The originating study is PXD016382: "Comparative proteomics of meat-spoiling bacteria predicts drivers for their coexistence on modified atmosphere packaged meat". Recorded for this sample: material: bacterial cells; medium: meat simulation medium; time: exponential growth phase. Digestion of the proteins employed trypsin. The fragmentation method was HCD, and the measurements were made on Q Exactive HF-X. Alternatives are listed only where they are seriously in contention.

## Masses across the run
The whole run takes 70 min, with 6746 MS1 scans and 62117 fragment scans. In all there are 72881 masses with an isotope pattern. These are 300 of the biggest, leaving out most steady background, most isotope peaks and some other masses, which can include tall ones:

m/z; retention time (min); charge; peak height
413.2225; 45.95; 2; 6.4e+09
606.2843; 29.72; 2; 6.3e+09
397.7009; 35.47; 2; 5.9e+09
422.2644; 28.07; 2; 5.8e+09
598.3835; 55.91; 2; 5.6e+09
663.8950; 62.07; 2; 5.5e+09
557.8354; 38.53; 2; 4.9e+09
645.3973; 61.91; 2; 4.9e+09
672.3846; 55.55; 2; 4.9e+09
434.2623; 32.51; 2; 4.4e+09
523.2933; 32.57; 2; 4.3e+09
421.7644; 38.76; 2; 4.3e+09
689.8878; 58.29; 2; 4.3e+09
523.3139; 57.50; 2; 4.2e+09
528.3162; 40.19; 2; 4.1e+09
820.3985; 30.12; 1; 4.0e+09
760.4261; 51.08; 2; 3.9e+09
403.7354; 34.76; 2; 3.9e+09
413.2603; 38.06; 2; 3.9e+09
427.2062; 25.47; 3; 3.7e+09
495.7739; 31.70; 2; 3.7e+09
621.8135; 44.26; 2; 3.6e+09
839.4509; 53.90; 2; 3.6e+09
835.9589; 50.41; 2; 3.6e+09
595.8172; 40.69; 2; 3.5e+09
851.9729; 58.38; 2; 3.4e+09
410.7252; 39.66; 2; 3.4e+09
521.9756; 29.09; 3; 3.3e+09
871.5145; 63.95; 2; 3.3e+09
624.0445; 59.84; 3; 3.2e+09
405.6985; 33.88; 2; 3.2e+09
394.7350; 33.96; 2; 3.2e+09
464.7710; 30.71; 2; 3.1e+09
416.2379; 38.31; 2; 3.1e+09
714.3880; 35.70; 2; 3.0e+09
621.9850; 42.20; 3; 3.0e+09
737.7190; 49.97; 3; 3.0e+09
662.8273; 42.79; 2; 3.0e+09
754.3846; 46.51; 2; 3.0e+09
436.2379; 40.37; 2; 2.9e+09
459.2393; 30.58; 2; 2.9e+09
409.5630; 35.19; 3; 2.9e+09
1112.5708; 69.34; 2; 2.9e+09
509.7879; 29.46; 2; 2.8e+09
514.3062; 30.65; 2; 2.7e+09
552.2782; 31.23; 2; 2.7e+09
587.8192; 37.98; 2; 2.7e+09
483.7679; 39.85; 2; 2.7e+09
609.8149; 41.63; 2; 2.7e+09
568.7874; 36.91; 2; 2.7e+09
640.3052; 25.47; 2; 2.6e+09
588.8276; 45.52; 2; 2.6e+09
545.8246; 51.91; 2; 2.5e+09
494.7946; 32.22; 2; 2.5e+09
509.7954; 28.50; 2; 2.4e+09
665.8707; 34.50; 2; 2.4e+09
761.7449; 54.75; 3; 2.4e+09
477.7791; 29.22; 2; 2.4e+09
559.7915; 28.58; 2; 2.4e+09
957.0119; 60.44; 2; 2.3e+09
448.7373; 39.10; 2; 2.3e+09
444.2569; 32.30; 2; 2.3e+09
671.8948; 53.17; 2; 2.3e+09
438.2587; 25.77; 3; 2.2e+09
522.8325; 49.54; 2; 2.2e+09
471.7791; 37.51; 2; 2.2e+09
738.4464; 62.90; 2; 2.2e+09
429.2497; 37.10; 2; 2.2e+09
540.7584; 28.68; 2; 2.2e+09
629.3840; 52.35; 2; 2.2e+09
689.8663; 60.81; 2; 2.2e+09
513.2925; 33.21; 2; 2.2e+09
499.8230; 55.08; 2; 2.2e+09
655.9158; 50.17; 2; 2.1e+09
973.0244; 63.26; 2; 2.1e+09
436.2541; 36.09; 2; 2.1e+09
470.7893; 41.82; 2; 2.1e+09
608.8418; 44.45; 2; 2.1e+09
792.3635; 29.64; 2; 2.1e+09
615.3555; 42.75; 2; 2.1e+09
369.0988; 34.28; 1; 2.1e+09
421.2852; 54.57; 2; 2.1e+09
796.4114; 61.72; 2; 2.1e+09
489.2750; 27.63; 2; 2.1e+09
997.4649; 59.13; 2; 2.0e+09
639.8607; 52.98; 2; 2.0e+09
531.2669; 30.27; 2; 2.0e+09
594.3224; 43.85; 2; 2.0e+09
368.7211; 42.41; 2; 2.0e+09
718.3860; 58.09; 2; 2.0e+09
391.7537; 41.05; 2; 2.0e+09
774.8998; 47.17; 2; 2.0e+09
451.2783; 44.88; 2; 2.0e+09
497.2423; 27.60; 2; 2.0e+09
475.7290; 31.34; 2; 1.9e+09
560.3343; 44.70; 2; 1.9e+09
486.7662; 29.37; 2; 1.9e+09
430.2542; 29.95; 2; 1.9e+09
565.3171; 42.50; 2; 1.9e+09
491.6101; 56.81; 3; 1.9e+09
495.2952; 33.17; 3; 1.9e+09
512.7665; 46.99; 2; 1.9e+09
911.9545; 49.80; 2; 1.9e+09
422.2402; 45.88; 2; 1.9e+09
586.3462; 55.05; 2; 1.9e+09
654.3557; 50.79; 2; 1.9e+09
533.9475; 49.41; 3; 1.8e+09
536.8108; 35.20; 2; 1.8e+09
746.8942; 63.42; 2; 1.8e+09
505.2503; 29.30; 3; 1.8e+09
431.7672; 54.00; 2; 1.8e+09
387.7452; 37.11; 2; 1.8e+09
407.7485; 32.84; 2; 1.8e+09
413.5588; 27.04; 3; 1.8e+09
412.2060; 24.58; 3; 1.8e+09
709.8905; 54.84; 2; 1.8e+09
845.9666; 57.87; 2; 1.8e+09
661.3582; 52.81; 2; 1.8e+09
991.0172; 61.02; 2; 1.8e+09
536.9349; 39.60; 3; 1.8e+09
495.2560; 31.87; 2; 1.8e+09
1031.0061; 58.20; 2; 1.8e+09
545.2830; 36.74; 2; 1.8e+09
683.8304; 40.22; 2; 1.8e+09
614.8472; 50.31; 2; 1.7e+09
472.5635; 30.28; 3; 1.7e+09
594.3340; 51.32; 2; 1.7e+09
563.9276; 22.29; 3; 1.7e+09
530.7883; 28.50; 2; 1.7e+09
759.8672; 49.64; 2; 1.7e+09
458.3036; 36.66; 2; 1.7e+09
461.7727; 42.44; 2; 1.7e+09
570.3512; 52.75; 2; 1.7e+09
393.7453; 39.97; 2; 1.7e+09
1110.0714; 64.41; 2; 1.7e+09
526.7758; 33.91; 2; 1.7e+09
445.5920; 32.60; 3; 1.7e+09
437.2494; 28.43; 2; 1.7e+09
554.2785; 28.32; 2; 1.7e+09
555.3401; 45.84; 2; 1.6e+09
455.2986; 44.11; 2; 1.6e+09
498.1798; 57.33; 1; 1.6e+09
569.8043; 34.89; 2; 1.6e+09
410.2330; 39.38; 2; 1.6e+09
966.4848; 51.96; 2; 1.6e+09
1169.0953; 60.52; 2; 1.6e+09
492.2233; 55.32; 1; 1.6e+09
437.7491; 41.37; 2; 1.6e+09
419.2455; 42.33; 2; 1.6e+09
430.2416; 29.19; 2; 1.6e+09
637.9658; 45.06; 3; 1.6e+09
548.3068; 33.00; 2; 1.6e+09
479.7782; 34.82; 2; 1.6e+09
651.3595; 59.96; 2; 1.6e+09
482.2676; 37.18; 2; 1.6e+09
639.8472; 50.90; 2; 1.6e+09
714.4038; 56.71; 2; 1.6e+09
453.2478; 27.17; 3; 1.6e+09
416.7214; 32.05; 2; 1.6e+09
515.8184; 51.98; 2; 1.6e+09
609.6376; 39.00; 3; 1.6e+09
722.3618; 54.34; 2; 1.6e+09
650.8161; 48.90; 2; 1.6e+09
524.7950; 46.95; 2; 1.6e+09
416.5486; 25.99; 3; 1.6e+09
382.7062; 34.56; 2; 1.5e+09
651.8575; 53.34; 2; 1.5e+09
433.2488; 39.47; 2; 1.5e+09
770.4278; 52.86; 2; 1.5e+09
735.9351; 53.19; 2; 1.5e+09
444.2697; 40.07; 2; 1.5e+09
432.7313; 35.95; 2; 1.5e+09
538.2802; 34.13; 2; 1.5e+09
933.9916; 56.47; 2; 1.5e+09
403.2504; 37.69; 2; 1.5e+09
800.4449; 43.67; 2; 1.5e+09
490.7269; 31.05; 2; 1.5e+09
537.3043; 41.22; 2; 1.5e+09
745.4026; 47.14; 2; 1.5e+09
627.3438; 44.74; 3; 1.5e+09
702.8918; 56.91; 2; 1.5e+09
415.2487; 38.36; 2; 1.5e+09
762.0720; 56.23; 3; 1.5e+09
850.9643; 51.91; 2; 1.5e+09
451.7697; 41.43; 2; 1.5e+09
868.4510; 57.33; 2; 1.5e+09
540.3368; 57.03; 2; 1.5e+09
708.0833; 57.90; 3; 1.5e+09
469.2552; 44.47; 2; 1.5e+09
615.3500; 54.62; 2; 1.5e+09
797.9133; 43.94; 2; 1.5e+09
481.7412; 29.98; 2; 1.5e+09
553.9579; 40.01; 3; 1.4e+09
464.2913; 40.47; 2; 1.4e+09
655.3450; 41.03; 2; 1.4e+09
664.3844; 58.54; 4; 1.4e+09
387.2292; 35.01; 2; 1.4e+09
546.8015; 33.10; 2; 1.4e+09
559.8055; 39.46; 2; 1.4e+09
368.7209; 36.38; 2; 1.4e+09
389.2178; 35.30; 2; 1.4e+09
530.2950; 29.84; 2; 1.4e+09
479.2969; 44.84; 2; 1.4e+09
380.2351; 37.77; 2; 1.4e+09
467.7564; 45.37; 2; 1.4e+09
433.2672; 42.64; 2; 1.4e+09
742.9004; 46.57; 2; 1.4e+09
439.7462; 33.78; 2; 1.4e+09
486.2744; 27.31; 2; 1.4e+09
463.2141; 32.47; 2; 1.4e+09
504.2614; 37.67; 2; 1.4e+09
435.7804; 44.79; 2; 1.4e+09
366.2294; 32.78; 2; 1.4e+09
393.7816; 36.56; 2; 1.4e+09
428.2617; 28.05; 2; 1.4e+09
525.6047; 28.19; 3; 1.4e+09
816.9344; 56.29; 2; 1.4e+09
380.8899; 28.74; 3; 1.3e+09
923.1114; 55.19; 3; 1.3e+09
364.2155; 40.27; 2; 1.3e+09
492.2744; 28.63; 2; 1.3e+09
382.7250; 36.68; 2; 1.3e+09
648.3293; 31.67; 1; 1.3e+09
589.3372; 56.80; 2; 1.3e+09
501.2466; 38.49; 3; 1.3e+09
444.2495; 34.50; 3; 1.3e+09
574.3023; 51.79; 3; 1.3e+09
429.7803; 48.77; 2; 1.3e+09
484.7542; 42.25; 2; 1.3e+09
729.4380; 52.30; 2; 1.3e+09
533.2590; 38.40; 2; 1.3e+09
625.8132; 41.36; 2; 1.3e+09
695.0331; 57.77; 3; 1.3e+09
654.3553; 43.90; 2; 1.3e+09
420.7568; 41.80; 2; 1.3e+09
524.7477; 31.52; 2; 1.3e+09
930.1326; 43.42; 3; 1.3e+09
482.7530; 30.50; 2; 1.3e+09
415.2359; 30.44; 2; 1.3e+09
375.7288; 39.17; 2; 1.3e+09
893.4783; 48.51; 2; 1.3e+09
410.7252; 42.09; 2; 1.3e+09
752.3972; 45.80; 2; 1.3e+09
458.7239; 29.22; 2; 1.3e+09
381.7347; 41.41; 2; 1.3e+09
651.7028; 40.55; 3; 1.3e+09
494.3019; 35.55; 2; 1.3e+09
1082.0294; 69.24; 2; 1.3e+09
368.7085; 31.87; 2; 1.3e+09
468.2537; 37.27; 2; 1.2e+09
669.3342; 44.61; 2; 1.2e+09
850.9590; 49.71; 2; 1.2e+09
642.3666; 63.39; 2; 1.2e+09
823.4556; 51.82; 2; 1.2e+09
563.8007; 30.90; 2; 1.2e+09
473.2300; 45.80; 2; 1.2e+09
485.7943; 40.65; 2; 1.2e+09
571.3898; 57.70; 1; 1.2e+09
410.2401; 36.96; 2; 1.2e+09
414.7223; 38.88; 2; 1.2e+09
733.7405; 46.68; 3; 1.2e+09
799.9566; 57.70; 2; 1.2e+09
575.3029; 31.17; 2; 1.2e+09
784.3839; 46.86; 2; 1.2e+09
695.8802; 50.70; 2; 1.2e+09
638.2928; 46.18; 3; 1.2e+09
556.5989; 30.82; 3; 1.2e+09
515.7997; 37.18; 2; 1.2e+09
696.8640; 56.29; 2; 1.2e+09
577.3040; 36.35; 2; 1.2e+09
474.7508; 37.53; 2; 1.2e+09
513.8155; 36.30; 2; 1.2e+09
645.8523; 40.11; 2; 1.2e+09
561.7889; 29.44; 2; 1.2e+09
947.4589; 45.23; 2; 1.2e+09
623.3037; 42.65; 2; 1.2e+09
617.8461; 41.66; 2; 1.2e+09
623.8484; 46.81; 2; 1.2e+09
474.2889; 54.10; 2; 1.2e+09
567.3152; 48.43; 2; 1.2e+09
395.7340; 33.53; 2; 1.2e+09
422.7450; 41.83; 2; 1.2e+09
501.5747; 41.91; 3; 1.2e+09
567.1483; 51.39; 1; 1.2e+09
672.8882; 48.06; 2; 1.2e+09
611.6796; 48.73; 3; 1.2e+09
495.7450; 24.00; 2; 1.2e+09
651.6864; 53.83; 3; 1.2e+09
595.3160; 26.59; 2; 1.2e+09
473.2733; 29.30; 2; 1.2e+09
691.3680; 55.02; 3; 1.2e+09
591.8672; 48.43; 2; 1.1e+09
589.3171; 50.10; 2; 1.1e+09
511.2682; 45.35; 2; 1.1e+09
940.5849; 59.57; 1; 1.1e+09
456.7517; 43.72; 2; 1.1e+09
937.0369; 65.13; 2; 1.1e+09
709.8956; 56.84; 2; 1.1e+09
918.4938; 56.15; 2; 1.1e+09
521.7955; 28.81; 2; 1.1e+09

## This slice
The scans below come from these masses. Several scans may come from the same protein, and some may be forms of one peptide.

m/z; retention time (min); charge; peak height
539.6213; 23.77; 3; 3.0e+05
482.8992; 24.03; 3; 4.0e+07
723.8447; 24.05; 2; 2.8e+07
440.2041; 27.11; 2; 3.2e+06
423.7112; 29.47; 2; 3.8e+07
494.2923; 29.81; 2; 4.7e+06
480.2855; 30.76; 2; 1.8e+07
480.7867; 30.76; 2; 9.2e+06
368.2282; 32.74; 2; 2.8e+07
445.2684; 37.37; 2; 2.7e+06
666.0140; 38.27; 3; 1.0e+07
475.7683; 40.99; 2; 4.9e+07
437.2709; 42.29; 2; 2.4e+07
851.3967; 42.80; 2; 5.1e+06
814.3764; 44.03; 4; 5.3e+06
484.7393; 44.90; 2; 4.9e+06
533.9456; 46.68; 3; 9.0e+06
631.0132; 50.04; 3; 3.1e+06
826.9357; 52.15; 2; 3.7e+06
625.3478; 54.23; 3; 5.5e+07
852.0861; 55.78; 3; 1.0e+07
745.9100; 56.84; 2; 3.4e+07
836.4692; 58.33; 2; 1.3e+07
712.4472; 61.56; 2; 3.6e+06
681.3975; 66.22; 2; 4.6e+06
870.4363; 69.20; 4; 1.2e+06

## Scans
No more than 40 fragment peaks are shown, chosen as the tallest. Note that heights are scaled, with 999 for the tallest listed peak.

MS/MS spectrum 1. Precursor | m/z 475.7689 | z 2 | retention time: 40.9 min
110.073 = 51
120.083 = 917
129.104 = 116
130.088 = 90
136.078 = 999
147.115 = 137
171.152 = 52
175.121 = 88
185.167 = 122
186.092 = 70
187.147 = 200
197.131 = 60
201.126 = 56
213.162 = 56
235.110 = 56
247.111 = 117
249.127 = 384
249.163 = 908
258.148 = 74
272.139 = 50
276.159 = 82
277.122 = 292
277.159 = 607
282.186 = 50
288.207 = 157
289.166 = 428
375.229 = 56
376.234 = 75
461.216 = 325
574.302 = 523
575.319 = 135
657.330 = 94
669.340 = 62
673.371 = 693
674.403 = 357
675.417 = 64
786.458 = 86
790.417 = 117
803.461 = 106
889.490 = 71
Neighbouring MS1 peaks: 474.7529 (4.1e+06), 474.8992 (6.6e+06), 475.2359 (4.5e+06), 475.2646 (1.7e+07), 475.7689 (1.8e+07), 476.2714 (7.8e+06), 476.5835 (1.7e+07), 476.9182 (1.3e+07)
Match: FEVVTVEK
Estimated probability: 95%
Also possible: none close
Source protein: Riboflavin biosynthesis protein (ribF, A0A2R7ZZV4)
Assignments:
* 120.083 = immonium F
* 129.104 = y1-H2O
* 130.088 = y1-NH3
* 147.115 = y1
* 249.127 = a2
* 258.148 = y2-H2O
* 276.159 = y2
* 277.122 = b2
* 375.229 = y3
* 803.461 = y7
Likely co-fragmented peptide: YLVLGDNR, 2+, precursor 475.26. Ions: y1 175.121, b2 277.159, y2 289.166, y4 461.216, y5 574.302, y6 673.371, y7 786.458

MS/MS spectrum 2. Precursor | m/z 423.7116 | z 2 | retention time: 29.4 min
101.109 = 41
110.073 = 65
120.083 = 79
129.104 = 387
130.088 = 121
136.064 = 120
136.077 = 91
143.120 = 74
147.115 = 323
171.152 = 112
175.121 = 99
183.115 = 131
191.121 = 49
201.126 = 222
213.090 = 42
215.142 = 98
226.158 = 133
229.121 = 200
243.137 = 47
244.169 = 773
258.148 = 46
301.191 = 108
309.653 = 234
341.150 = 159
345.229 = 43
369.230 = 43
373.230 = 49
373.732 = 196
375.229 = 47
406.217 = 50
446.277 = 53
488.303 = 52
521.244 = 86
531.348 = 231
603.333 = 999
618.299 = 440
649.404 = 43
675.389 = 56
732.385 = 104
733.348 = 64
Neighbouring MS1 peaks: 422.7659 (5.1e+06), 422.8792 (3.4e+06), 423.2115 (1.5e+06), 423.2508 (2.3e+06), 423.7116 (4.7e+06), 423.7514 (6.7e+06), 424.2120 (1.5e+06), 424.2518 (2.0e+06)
Match: IDPDQMK
Estimated probability: 95%
Also possible: none close
Source protein: Riboflavin biosynthesis protein (ribF, A0A2R7ZZV4)
Assignments:
* 101.109 = immonium K
* 129.104 = y1-H2O
* 130.088 = y1-NH3
* 147.115 = y1
* 201.126 = a2
* 229.121 = b2
* 309.653 = y5^2
* 341.150 = PDQ internal
* 406.217 = y3
* 521.244 = y4
* 618.299 = y5

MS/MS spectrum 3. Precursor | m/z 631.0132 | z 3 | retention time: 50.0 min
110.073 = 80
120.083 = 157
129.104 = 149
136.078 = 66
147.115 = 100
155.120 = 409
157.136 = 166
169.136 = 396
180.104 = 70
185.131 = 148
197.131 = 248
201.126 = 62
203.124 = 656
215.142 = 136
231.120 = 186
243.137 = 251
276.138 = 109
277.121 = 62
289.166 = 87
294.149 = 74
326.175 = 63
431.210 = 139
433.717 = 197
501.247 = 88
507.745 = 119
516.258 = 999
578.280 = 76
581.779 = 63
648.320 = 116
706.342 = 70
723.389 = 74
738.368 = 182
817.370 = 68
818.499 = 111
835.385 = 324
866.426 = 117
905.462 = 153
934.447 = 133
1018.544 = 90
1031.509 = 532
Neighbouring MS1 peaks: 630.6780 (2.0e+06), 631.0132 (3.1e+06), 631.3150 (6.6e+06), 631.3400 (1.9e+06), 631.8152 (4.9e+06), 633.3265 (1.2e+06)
Match: no peptide assigned

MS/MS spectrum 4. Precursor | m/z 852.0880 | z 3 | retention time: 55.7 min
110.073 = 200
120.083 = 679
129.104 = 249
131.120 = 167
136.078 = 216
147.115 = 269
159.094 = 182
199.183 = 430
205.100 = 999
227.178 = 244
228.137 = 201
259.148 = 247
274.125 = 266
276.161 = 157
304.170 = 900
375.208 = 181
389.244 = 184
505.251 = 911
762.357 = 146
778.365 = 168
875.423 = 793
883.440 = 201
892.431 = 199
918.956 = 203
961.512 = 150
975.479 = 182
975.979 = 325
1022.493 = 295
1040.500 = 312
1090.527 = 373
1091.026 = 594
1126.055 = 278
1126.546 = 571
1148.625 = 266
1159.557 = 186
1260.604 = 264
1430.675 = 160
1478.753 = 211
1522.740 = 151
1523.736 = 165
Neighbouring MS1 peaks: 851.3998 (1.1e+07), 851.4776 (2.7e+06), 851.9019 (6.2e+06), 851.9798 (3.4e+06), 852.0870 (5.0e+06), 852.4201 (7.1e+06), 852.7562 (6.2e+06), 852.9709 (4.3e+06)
Match: FGVATENAEIYVTHFPC[Carbamidomethyl]LPC[Carbamidomethyl]TK
Estimated probability: 99%
Also possible: none close
Source protein: ComE operon protein 2 (CKN69_11140, A0A2R8A0T7)
Assignments:
* 110.073 = immonium H
* 120.083 = immonium F
* 129.104 = y1-H2O
* 136.078 = immonium Y
* 147.115 = y1
* 205.100 = b2
* 228.137 = GVA internal
* 274.125 = C[Carbamidomethyl]L internal
* 304.170 = b3
* 375.208 = b4
* 505.251 = y4
* 778.365 = y6
* 875.423 = y7
* 975.479 = y16^2
* 975.979 = y16^2 isotope
* 1022.493 = y8
* 1090.527 = y18^2
* 1091.026 = y18^2 isotope
* 1126.055 = y19^2
* 1159.557 = y9
* 1260.604 = y10
* 1522.740 = y12
* 1523.736 = y12 isotope

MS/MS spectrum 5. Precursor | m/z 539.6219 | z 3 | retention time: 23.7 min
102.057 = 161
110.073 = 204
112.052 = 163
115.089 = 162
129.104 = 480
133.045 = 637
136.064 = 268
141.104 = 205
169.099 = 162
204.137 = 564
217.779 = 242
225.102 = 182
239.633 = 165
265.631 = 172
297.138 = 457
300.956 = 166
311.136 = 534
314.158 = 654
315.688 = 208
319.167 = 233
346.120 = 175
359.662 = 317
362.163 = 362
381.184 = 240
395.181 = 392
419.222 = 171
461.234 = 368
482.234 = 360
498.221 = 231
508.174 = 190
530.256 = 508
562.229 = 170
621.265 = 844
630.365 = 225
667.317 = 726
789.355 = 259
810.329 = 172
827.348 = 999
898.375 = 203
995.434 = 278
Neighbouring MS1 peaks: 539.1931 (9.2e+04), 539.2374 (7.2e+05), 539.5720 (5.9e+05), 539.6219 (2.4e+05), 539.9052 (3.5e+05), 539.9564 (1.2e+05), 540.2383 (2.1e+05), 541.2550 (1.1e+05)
Match: no peptide assigned

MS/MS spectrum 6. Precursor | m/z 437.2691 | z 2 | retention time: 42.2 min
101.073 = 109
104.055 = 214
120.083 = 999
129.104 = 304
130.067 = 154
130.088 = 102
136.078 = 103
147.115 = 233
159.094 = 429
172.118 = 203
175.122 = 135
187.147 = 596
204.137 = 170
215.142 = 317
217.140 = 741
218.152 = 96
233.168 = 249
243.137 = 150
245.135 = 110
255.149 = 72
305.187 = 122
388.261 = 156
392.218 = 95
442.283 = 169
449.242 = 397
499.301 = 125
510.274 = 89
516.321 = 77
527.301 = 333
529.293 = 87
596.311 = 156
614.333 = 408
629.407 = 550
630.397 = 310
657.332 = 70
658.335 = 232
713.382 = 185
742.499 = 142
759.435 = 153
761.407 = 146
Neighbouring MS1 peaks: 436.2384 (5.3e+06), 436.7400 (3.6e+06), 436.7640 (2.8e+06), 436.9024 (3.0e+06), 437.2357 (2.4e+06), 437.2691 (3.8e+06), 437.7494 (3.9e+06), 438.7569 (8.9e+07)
Match: MILQAGIK
Estimated probability: 99%
Also possible: none close
Source protein: ComE operon protein 2 (CKN69_11140, A0A2R8A0T7)
Assignments:
* 101.073 = immonium Q
* 104.055 = immonium M
* 129.104 = y1-H2O
* 130.088 = y1-NH3
* 147.115 = y1
* 217.140 = a2
* 245.135 = b2
* 388.261 = y4
* 516.321 = y5
* 629.407 = y6
* 742.499 = y7

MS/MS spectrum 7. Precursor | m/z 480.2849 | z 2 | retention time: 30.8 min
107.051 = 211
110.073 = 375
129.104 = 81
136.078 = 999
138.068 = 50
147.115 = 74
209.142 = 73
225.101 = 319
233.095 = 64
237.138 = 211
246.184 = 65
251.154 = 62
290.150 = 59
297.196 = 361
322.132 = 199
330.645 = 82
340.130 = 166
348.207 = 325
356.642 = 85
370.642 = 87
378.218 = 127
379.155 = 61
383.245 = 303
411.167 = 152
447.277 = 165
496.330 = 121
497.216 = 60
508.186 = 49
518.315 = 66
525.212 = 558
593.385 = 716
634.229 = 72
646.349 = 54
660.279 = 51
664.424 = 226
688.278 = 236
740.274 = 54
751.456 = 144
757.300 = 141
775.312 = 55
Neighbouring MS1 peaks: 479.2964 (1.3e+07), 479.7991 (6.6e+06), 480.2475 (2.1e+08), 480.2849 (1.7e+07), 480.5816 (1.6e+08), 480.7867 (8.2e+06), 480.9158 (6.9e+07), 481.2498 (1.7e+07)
Match: LTVLKDDR
Estimated probability: 30%
Also possible: none close
Source protein: ABC transporter permease/substrate-binding protein (MX635_10315, A0AAW8RFA6), if the peptide is right
Assignments:
* 290.150 = y2
* 646.349 = y5

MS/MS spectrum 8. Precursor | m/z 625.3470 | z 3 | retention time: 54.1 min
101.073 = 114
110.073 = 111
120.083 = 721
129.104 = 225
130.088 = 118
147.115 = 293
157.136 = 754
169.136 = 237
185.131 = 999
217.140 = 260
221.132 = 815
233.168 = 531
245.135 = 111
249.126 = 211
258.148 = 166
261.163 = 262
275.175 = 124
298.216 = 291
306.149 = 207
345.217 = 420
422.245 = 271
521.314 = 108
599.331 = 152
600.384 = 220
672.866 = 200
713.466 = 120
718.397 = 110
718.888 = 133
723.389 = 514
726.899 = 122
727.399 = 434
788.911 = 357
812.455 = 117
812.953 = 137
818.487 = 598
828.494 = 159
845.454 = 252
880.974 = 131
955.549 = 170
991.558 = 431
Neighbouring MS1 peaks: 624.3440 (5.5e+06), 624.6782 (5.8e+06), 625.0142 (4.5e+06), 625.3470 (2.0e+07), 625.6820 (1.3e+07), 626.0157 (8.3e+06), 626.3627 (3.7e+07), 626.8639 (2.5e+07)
Match: LALMTFNQHPSIVFQK
Estimated probability: 99%
Also possible: none close
Source protein: Riboflavin biosynthesis protein (ribF, A0A2R7ZZV4)
Assignments:
* 101.073 = immonium Q
* 110.073 = immonium H
* 120.083 = immonium F
* 129.104 = y1-H2O
* 130.088 = y1-NH3
* 147.115 = y1
* 157.136 = a2
* 185.131 = b2
* 217.140 = LM-CO internal
* 221.132 = TF-CO internal
* 245.135 = LM internal
* 249.126 = TF internal
* 258.148 = y2-NH3
* 261.163 = y4^2
* 275.175 = y2
* 298.216 = b3
* 422.245 = y3
* 521.314 = y4
* 599.331 = y10^2
* 672.866 = y11^2
* 723.389 = y12^2
* 726.899 = b13^2
* 788.911 = y13^2
* 818.487 = y7
* 845.454 = y14^2
* 880.974 = y15^2
* 955.549 = y8

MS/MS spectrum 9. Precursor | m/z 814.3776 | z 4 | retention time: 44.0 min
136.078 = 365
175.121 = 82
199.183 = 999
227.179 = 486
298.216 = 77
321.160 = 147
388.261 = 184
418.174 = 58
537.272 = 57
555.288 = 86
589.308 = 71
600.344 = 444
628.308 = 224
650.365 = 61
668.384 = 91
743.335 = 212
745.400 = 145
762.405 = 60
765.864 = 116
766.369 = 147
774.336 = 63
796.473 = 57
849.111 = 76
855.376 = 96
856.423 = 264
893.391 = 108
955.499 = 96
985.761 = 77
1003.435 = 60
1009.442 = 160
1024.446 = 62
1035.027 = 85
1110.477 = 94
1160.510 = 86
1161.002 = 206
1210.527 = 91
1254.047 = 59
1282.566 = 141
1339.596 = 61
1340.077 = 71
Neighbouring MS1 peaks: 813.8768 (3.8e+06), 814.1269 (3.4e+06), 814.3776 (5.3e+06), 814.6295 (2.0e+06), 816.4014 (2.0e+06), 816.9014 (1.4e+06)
Match: IIAGGYNGSVTGDAHC[Carbamidomethyl]VDEGC[Carbamidomethyl]YVIDGHC[Carbamidomethyl]VR via the M+3 peak
Estimated probability: 50%
Also possible: IIAGGYN[Deamidated]GSVTGDAHC[Carbamidomethyl]VDEGC[Carbamidomethyl]YVIDGHC[Carbamidomethyl]VR via the M+2 peak (prob. 10%)
Either deamidation, or the instrument picked a heavier isotope.
Source protein: ComE operon protein 2 (CKN69_11140, A0A2R8A0T7), if the peptide is right
Assignments under the best match:
* 136.078 = immonium Y
* 175.121 = y1
* 199.183 = a2
* 227.179 = b2
* 298.216 = b3
* 628.308 = y5
* 743.335 = y6
* 856.423 = y7
* 955.499 = y8

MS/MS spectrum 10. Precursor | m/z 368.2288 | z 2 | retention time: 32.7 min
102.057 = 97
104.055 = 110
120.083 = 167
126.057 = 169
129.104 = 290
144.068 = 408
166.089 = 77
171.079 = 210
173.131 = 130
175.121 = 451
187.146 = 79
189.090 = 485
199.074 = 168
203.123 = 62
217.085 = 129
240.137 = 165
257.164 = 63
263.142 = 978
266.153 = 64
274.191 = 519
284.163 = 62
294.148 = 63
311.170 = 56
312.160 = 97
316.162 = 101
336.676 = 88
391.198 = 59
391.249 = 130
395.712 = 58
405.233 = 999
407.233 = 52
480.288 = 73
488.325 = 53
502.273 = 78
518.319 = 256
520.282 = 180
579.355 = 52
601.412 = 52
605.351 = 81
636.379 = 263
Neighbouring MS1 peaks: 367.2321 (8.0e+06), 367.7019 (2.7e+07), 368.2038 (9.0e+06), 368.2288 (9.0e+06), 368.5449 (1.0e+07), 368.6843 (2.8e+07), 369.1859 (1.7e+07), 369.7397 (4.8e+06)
Match: VGVYAVK
Estimated probability: 90%
Also possible: none close
Source protein: Riboflavin biosynthesis protein (ribF, A0A2R7ZZV4)
Assignments:
* 129.104 = a2
* 480.288 = y4
* 579.355 = y5
* 636.379 = y6

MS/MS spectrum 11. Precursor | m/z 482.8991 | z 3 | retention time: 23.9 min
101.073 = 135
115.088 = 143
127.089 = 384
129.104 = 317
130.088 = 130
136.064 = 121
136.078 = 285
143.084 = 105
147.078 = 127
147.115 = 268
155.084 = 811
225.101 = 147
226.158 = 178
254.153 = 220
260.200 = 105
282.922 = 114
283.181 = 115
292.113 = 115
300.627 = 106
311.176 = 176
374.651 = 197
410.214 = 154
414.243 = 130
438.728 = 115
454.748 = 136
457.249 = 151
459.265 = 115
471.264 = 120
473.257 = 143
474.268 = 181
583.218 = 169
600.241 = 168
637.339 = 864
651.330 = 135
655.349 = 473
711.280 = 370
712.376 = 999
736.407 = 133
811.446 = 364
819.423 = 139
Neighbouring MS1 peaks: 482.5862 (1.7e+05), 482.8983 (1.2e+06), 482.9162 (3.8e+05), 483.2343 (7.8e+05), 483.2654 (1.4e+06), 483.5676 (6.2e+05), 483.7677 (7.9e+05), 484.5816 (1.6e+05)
Match: SHDENQVYQQAK
Estimated probability: 99%
Also possible: none close
Source protein: ABC transporter permease/substrate-binding protein (MX635_10315, A0AAW8RFA6)
Assignments:
* 101.073 = immonium Q
* 129.104 = y1-H2O
* 130.088 = y1-NH3
* 136.078 = immonium Y
* 147.115 = y1
* 225.101 = b2
* 292.113 = b5^2
* 457.249 = y4-NH3
* 474.268 = y4
* 583.218 = b5
* 637.339 = y5
* 711.280 = b6
* 736.407 = y6

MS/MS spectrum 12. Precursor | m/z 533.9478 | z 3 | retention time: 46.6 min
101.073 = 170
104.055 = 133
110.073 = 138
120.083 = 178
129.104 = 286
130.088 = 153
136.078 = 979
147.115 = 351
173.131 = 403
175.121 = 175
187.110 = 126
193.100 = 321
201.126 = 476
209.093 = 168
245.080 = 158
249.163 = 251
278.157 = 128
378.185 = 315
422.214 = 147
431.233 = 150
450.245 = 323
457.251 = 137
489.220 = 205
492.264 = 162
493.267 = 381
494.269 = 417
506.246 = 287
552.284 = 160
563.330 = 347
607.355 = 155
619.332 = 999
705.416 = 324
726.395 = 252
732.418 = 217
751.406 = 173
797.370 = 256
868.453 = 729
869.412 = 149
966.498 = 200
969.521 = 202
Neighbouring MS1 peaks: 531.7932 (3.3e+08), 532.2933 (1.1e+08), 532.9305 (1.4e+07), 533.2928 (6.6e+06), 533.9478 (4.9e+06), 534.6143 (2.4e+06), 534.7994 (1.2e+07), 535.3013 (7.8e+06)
Match: TIHAEMNAILQC[Carbamidomethyl]AK
Estimated probability: 99%
Also possible: none close
Source protein: ComE operon protein 2 (CKN69_11140, A0A2R8A0T7)
Assignments:
* 101.073 = immonium Q
* 104.055 = immonium M
* 110.073 = immonium H
* 129.104 = y1-H2O
* 130.088 = y1-NH3
* 147.115 = y1
* 201.126 = y2-NH3
* 378.185 = y3
* 489.220 = y4-NH3
* 506.246 = y4
* 552.284 = b5
* 619.332 = y5
* 732.418 = y6
* 797.370 = b7

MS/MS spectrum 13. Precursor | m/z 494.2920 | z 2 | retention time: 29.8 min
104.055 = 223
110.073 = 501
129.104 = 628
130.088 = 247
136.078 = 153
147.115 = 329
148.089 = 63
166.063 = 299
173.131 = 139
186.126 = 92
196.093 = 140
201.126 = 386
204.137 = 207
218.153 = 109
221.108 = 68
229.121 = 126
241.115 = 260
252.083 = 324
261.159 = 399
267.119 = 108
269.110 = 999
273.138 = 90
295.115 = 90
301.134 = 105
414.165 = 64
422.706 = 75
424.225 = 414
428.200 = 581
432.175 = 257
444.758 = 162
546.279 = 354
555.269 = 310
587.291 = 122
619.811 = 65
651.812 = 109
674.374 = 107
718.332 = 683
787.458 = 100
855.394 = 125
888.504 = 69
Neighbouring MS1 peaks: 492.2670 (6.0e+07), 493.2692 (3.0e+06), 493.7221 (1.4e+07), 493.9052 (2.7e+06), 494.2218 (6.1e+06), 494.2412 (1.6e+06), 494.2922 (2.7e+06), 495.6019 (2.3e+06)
Match: VTLKPNMGK
Estimated probability: 99%
Also possible: none close
Source protein: ABC transporter permease/substrate-binding protein (MX635_10315, A0AAW8RFA6)
Assignments:
* 104.055 = immonium M
* 129.104 = y1-H2O
* 130.088 = y1-NH3
* 147.115 = y1
* 173.131 = a2
* 186.126 = y2-H2O
* 201.126 = b2
* 204.137 = y2
* 444.758 = y8^2
* 546.279 = y5
* 674.374 = y6
* 787.458 = y7
* 888.504 = y8
Likely co-fragmented peptide: MHYMYGGK, 2+, precursor 493.72. Ions: y3 261.159, b2 269.110, y4 424.225, b3 432.175, y5 555.269, y6 718.332, y7 855.394

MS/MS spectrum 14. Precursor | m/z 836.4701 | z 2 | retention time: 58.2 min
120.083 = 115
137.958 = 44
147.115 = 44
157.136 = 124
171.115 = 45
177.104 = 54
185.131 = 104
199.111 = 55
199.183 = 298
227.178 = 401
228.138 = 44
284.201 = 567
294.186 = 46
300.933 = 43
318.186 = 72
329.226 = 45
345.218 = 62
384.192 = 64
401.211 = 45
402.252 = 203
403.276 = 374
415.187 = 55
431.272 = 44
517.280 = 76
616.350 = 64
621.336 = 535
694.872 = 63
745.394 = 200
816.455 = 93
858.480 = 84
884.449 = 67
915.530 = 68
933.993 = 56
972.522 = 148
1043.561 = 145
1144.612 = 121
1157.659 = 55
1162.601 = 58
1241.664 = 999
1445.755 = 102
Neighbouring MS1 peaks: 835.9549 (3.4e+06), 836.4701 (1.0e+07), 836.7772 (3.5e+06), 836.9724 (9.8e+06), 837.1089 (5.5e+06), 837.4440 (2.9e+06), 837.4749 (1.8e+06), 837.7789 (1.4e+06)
Match: LLGFPTANIEVDAGVR
Estimated probability: 99%
Also possible: none close
Source protein: Riboflavin biosynthesis protein (ribF, A0A2R7ZZV4)
Assignments:
* 120.083 = immonium F
* 171.115 = LG internal
* 199.111 = PT internal
* 199.183 = a2
* 227.178 = b2
* 228.138 = NI internal
* 284.201 = b3
* 318.186 = LGF internal
* 384.192 = PTAN internal
* 402.252 = y4
* 403.276 = a4
* 415.187 = EVDA internal
* 431.272 = b4
* 517.280 = y5
* 616.350 = y6
* 621.336 = y12^2
* 694.872 = y13^2
* 745.394 = y7
* 858.480 = y8
* 972.522 = y9
* 1043.561 = y10
* 1144.612 = y11
* 1241.664 = y12
* 1445.755 = y14

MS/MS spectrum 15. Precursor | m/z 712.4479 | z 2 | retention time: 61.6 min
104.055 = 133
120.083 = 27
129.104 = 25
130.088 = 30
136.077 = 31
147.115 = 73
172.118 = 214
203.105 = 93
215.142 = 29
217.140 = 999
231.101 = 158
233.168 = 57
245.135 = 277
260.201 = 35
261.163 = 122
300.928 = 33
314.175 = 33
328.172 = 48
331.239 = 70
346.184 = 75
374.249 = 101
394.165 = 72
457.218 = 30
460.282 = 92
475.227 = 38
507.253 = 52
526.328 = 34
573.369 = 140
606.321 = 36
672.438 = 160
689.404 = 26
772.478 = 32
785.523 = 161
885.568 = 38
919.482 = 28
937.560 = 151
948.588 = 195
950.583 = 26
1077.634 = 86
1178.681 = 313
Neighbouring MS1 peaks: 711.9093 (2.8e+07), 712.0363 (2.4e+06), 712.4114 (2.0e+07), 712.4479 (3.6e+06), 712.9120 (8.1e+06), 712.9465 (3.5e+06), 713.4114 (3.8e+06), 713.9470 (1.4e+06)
Match: FILIPLINQPQK
Estimated probability: 40%
Also possible: none close
Source protein: ABC transporter permease/substrate-binding protein (MX635_10315, A0AAW8RFA6), if the peptide is right
Assignments:
* 120.083 = immonium F
* 129.104 = y1-H2O
* 130.088 = y1-NH3
* 147.115 = y1
* 233.168 = a2
* 261.163 = b2
* 374.249 = b3
* 937.560 = y8

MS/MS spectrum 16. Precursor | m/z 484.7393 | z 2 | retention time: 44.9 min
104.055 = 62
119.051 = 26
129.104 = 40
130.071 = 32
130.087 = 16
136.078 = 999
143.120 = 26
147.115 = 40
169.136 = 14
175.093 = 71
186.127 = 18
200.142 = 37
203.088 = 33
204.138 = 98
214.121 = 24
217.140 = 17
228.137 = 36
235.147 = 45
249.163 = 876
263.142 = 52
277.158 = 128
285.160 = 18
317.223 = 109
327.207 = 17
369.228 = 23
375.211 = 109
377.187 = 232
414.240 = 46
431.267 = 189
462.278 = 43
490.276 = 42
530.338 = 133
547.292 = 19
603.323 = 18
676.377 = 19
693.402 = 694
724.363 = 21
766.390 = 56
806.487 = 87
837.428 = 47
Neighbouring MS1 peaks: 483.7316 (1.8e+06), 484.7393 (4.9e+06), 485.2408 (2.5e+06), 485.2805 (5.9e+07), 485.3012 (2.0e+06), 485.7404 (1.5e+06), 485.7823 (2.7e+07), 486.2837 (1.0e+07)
Match: MAYLDPMK
Estimated probability: 99%
Also possible: none close
Source protein: ABC transporter permease/substrate-binding protein (MX635_10315, A0AAW8RFA6)
Assignments:
* 104.055 = immonium M
* 129.104 = y1-H2O
* 130.087 = y1-NH3
* 136.078 = immonium Y
* 147.115 = y1
* 175.093 = a2
* 203.088 = b2
* 375.211 = y3
* 603.323 = y5
* 766.390 = y6
* 837.428 = y7

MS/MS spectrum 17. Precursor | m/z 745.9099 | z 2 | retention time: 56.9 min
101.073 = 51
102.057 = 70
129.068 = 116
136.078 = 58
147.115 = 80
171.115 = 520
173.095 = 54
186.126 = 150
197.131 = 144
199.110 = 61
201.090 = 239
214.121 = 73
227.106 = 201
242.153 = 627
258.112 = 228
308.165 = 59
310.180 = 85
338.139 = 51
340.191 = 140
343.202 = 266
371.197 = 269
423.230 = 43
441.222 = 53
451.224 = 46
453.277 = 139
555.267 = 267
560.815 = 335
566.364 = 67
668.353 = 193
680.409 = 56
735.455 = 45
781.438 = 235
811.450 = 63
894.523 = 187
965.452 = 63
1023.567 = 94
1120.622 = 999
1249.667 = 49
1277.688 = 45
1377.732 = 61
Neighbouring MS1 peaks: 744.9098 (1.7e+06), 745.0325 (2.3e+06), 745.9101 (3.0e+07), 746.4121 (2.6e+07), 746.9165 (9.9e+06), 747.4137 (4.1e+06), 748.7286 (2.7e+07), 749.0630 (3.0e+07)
Match: LGAEPEILINMYK
Estimated probability: 99%
Also possible: none close
Source protein: ABC transporter permease/substrate-binding protein (MX635_10315, A0AAW8RFA6)
Assignments:
* 101.073 = GA-CO internal
* 102.057 = immonium E
* 129.068 = GA internal
* 136.078 = immonium Y
* 147.115 = y1
* 171.115 = b2
* 173.095 = AE-CO internal
* 199.110 = EP-CO internal
* 201.090 = AE internal
* 227.106 = EP internal
* 242.153 = b3
* 258.112 = GAE internal
* 310.180 = y2
* 340.191 = PEI internal
* 343.202 = a4
* 371.197 = b4
* 441.222 = y3
* 453.277 = PEIL internal
* 555.267 = y4
* 560.815 = y9^2
* 566.364 = PEILI internal
* 668.353 = y5
* 680.409 = PEILIN internal
* 781.438 = y6
* 894.523 = y7
* 1023.567 = y8
* 1120.622 = y9
* 1249.667 = y10
* 1377.732 = y12

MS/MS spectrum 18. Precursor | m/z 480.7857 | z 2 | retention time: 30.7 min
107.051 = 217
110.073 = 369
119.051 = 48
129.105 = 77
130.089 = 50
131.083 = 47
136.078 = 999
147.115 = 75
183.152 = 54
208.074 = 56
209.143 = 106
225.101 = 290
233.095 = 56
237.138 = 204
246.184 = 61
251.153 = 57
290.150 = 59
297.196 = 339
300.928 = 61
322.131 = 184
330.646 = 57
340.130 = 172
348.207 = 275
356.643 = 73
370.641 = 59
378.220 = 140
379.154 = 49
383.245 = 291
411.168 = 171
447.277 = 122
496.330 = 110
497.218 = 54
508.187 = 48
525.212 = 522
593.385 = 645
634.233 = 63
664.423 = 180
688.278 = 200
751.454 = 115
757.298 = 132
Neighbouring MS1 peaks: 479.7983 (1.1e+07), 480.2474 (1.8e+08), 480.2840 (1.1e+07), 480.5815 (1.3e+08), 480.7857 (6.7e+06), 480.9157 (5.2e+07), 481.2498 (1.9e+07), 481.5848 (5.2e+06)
Match: no reliable match

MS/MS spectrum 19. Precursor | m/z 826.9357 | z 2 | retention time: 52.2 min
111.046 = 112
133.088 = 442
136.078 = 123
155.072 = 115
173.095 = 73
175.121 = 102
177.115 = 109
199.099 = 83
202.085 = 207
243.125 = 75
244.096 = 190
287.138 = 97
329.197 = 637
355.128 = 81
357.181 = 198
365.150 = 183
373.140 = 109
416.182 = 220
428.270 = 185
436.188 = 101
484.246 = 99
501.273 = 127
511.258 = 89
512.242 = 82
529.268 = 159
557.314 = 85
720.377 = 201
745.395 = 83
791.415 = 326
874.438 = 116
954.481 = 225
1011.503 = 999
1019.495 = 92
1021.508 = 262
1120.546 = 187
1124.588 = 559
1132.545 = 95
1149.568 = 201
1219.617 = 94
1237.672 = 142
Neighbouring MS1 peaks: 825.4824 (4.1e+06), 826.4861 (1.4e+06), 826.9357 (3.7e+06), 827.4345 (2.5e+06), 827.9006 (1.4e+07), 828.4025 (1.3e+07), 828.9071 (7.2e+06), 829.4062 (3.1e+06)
Match: TANELLGYAYEVPGR
Estimated probability: 90%
Also possible: none close
Source protein: Riboflavin biosynthesis protein (ribF, A0A2R7ZZV4)
Assignments:
* 136.078 = immonium Y
* 173.095 = b2
* 175.121 = y1
* 244.096 = NE internal
* 287.138 = b3
* 329.197 = y3
* 357.181 = NEL internal
* 416.182 = b4
* 428.270 = y4
* 501.273 = a5
* 511.258 = b5-H2O
* 512.242 = b5-NH3
* 529.268 = b5
* 557.314 = y5
* 720.377 = y6
* 791.415 = y7
* 954.481 = y8
* 1011.503 = y9
* 1124.588 = y10
* 1237.672 = y11
Likely co-fragmented peptide: SNYAVTGLYFYDNK, 2+, precursor 827.90. Ions: b2 202.085, b3 365.150, b4 436.188, y8 1019.495, y9 1120.546, y10 1219.617

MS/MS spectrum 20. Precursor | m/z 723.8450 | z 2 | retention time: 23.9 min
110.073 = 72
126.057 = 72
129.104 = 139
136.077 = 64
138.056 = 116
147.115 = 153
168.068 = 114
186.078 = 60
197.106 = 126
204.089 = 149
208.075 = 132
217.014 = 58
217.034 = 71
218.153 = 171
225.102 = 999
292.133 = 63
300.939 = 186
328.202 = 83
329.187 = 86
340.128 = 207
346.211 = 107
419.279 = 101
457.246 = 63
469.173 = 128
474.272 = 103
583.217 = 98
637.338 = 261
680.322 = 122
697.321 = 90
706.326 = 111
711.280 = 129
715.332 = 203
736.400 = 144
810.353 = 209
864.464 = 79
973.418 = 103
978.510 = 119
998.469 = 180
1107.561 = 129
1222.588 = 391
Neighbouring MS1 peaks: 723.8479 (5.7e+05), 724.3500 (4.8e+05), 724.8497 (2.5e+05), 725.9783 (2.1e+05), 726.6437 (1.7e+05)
Same neutral mass as scan 11, at another charge and at about the same time. The peaks in common include scan 11's b2, b5, b6, y1, y4, y5 and y6.
Match: SHDENQVYQQAK
Estimated probability: 99%
Also possible: none close
Source protein: ABC transporter permease/substrate-binding protein (MX635_10315, A0AAW8RFA6)
Assignments:
* 110.073 = immonium H
* 129.104 = y1-H2O
* 136.077 = immonium Y
* 147.115 = y1
* 197.106 = a2
* 218.153 = y2
* 225.102 = b2
* 292.133 = YQ internal
* 328.202 = y3-H2O
* 329.187 = y3-NH3
* 340.128 = b3
* 346.211 = y3
* 457.246 = y4-NH3
* 469.173 = b4
* 474.272 = y4
* 583.217 = b5
* 637.338 = y5
* 680.322 = y11^2
* 711.280 = b6
* 715.332 = precursor-NH3^2
* 736.400 = y6
* 810.353 = b7
* 864.464 = y7
* 973.418 = b8
* 978.510 = y8
* 1107.561 = y9
* 1222.588 = y10

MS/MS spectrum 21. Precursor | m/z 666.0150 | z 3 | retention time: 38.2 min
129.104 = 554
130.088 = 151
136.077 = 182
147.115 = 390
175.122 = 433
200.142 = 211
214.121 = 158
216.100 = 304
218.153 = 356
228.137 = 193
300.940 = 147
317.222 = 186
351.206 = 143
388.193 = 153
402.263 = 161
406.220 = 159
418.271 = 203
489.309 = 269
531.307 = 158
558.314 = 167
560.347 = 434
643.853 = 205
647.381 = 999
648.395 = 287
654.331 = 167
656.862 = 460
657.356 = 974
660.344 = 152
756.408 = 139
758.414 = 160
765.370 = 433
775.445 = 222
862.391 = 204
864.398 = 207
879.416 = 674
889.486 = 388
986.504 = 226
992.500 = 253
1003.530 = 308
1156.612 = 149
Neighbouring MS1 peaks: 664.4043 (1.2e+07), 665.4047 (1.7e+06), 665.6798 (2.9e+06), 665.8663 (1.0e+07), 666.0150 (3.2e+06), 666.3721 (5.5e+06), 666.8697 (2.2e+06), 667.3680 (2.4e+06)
Match: KMNYEVNINNQSAATVAK via the M+1 peak
Estimated probability: 99%
Also possible: none close
Source protein: ABC transporter permease/substrate-binding protein (MX635_10315, A0AAW8RFA6)
Assignments:
* 129.104 = y1-H2O
* 130.088 = y1-NH3
* 136.077 = immonium Y
* 147.115 = y1
* 200.142 = y2-H2O
* 214.121 = VN internal
* 216.100 = QS internal
* 218.153 = y2
* 228.137 = NI internal
* 317.222 = y3
* 418.271 = y4
* 489.309 = y5
* 560.347 = y6
* 647.381 = y7
* 758.414 = y8-NH3
* 765.370 = b6
* 775.445 = y8
* 862.391 = b7-NH3
* 879.416 = b7
* 889.486 = y9
* 986.504 = y10-NH3
* 992.500 = b8
* 1003.530 = y10

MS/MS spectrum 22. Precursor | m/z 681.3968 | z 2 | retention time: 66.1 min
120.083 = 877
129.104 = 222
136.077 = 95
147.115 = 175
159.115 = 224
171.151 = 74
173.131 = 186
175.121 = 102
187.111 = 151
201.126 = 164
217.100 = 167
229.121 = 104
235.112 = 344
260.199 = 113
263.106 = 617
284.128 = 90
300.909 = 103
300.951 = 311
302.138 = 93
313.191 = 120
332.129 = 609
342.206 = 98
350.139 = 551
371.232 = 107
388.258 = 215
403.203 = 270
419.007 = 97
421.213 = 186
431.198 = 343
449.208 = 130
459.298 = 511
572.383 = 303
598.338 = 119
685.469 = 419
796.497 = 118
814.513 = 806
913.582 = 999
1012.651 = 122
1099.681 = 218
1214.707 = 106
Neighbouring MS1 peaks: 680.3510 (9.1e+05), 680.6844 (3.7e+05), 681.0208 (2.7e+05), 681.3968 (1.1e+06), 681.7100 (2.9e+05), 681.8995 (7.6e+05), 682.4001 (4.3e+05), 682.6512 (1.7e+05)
Match: FDSVVELIAQLK
Estimated probability: 99%
Also possible: none close
Source protein: Riboflavin biosynthesis protein (ribF, A0A2R7ZZV4)
Assignments:
* 120.083 = immonium F
* 129.104 = y1-H2O
* 147.115 = y1
* 159.115 = SV-CO internal
* 187.111 = SV internal
* 201.126 = VE-CO internal
* 229.121 = VE internal
* 235.112 = a2
* 260.199 = y2
* 263.106 = b2
* 284.128 = DSV-H2O internal
* 302.138 = DSV internal
* 313.191 = IAQ internal
* 332.129 = b3-H2O
* 342.206 = VEL internal
* 350.139 = b3
* 371.232 = y3-NH3
* 388.258 = y3
* 421.213 = a4
* 431.198 = b4-H2O
* 449.208 = b4
* 459.298 = y4
* 572.383 = y5
* 685.469 = y6
* 796.497 = y7-H2O
* 814.513 = y7
* 913.582 = y8
* 1012.651 = y9
* 1099.681 = y10
* 1214.707 = y11

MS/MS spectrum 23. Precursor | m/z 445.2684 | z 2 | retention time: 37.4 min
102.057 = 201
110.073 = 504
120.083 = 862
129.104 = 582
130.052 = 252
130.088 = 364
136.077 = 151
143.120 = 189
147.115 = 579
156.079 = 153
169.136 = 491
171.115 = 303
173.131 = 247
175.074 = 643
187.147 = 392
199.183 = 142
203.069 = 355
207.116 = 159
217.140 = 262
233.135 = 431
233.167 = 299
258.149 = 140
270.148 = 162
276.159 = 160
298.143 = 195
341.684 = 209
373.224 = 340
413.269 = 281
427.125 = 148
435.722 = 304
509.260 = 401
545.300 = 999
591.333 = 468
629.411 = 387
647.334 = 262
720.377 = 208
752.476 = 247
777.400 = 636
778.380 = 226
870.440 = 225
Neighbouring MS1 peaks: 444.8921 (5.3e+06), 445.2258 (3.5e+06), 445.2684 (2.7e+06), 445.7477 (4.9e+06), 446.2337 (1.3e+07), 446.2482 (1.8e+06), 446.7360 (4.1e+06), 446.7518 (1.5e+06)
Match: M[Oxidation]ILQAGIK
Estimated probability: 60%
Also possible: none close
Source protein: ComE operon protein 2 (CKN69_11140, A0A2R8A0T7), if the peptide is right
Assignments:
* 130.088 = y1-NH3
* 147.115 = y1
* 233.135 = a2

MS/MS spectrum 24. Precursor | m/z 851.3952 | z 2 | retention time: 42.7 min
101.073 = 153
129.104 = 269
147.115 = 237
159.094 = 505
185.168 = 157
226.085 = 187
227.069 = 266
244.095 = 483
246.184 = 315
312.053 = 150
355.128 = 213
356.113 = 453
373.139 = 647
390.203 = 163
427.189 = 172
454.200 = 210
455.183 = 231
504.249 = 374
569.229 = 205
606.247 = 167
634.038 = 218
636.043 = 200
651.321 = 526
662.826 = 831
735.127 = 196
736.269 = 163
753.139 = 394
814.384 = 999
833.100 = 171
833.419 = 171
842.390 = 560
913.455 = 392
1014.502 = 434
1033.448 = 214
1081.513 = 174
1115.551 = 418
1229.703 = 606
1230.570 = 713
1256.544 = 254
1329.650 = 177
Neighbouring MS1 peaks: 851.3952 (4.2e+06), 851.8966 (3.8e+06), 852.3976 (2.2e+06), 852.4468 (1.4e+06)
Match: QDEVDTTVYFNNEK
Estimated probability: 99%
Also possible: none close
Source protein: Riboflavin biosynthesis protein (ribF, A0A2R7ZZV4)
Assignments:
* 101.073 = a1
* 129.104 = y1-H2O
* 147.115 = y1
* 226.085 = b2-H2O
* 227.069 = b2-NH3
* 244.095 = b2
* 355.128 = b3-H2O
* 356.113 = b3-NH3
* 373.139 = b3
* 390.203 = y3
* 454.200 = b4-H2O
* 455.183 = b4-NH3
* 504.249 = y4
* 569.229 = b5-H2O
* 651.321 = y5
* 814.384 = y6
* 842.390 = precursor-H2O^2
* 913.455 = y7
* 1014.502 = y8
* 1115.551 = y9
* 1230.570 = y10
* 1329.650 = y11

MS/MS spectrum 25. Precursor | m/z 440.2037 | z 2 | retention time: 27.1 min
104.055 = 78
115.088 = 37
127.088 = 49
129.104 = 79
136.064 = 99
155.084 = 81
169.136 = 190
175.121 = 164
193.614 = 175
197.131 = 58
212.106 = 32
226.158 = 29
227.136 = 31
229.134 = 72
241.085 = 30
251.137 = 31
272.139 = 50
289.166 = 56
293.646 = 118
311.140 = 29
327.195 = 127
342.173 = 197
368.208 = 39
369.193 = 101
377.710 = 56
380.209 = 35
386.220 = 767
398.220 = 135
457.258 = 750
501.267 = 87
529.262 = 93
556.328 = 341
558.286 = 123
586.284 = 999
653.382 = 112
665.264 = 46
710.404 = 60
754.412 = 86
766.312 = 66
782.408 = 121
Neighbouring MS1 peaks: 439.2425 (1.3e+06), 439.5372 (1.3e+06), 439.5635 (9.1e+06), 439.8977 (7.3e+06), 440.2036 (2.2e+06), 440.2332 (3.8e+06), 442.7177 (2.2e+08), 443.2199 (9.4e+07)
Match: ITDDEMR
Estimated probability: 90%
Also possible: none close
Source protein: ABC transporter permease/substrate-binding protein (MX635_10315, A0AAW8RFA6)
Assignments:
* 104.055 = immonium M
* 175.121 = y1
* 197.131 = b2-H2O
* 665.264 = y5
* 766.312 = y6

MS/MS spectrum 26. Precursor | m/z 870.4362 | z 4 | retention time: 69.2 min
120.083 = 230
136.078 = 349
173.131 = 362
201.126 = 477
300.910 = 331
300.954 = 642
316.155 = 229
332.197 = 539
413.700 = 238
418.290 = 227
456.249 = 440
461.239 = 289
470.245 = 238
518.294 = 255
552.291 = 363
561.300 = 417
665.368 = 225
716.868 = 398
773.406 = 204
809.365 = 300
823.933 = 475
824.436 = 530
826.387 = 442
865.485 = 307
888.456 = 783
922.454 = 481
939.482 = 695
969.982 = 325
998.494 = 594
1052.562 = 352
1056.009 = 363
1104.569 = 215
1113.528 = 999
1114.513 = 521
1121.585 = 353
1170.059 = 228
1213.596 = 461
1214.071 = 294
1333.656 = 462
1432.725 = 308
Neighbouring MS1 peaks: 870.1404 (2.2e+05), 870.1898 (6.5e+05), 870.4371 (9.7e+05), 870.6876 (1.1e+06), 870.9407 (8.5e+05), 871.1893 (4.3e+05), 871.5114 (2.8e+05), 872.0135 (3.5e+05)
Match: no confident match

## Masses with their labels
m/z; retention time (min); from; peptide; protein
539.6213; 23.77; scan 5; not assigned; -
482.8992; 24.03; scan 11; SHDENQVYQQAK; ABC transporter permease/substrate-binding protein (A0AAW8RFA6)
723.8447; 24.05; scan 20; SHDENQVYQQAK; ABC transporter permease/substrate-binding protein (A0AAW8RFA6)
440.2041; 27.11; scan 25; ITDDEMR; ABC transporter permease/substrate-binding protein (A0AAW8RFA6)
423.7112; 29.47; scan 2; IDPDQMK; ribF
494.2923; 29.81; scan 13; VTLKPNMGK; ABC transporter permease/substrate-binding protein (A0AAW8RFA6)
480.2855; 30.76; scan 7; LTVLKDDR (only a guess); ABC transporter permease/substrate-binding protein (A0AAW8RFA6), if the peptide is right
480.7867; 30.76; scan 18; not assigned; -
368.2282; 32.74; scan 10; VGVYAVK; ribF
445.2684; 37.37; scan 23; M[Oxidation]ILQAGIK (uncertain); ComE operon protein 2 (A0A2R8A0T7), if the peptide is right
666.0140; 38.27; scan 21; KMNYEVNINNQSAATVAK via the M+1 peak; ABC transporter permease/substrate-binding protein (A0AAW8RFA6)
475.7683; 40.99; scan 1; FEVVTVEK; ribF
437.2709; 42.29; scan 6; MILQAGIK; ComE operon protein 2 (A0A2R8A0T7)
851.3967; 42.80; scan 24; QDEVDTTVYFNNEK; ribF
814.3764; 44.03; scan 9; IIAGGYNGSVTGDAHC[Carbamidomethyl]VDEGC[Carbamidomethyl]YVIDGHC[Carbamidomethyl]VR via the M+3 peak (uncertain); ComE operon protein 2 (A0A2R8A0T7), if the peptide is right
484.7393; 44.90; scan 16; MAYLDPMK; ABC transporter permease/substrate-binding protein (A0AAW8RFA6)
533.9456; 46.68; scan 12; TIHAEMNAILQC[Carbamidomethyl]AK; ComE operon protein 2 (A0A2R8A0T7)
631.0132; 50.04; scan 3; not assigned; -
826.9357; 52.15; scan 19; TANELLGYAYEVPGR; ribF
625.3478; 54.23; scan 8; LALMTFNQHPSIVFQK; ribF
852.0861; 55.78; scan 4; FGVATENAEIYVTHFPC[Carbamidomethyl]LPC[Carbamidomethyl]TK; ComE operon protein 2 (A0A2R8A0T7)
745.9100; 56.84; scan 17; LGAEPEILINMYK; ABC transporter permease/substrate-binding protein (A0AAW8RFA6)
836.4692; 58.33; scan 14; LLGFPTANIEVDAGVR; ribF
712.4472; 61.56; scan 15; FILIPLINQPQK (only a guess); ABC transporter permease/substrate-binding protein (A0AAW8RFA6), if the peptide is right
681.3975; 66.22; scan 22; FDSVVELIAQLK; ribF
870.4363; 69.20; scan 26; not assigned; -

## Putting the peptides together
- Scans 1, 2, 8, 10, 14, 19, 22 and 24: 8 peptides of Riboflavin biosynthesis protein (ribF, A0A2R7ZZV4). These scans cover residues 52-74, 151-158, 182-196, 206-221, 225-231 and 289-314 of its 314 residues.
- Scans 4, 6 and 12: 3 peptides of ComE operon protein 2 (CKN69_11140, A0A2R8A0T7). These scans cover residues 69-112 of its 165 residues. Scans 9 and 23 may belong here too.
- Scans 11, 13, 16, 17, 20, 21 and 25: 6 peptides of ABC transporter permease/substrate-binding protein (MX635_10315, A0AAW8RFA6). These scans cover residues 242-254, 265-273, 307-318, 327-334 and 470-494 of its 504 residues. Scans 7 and 15 may belong here too.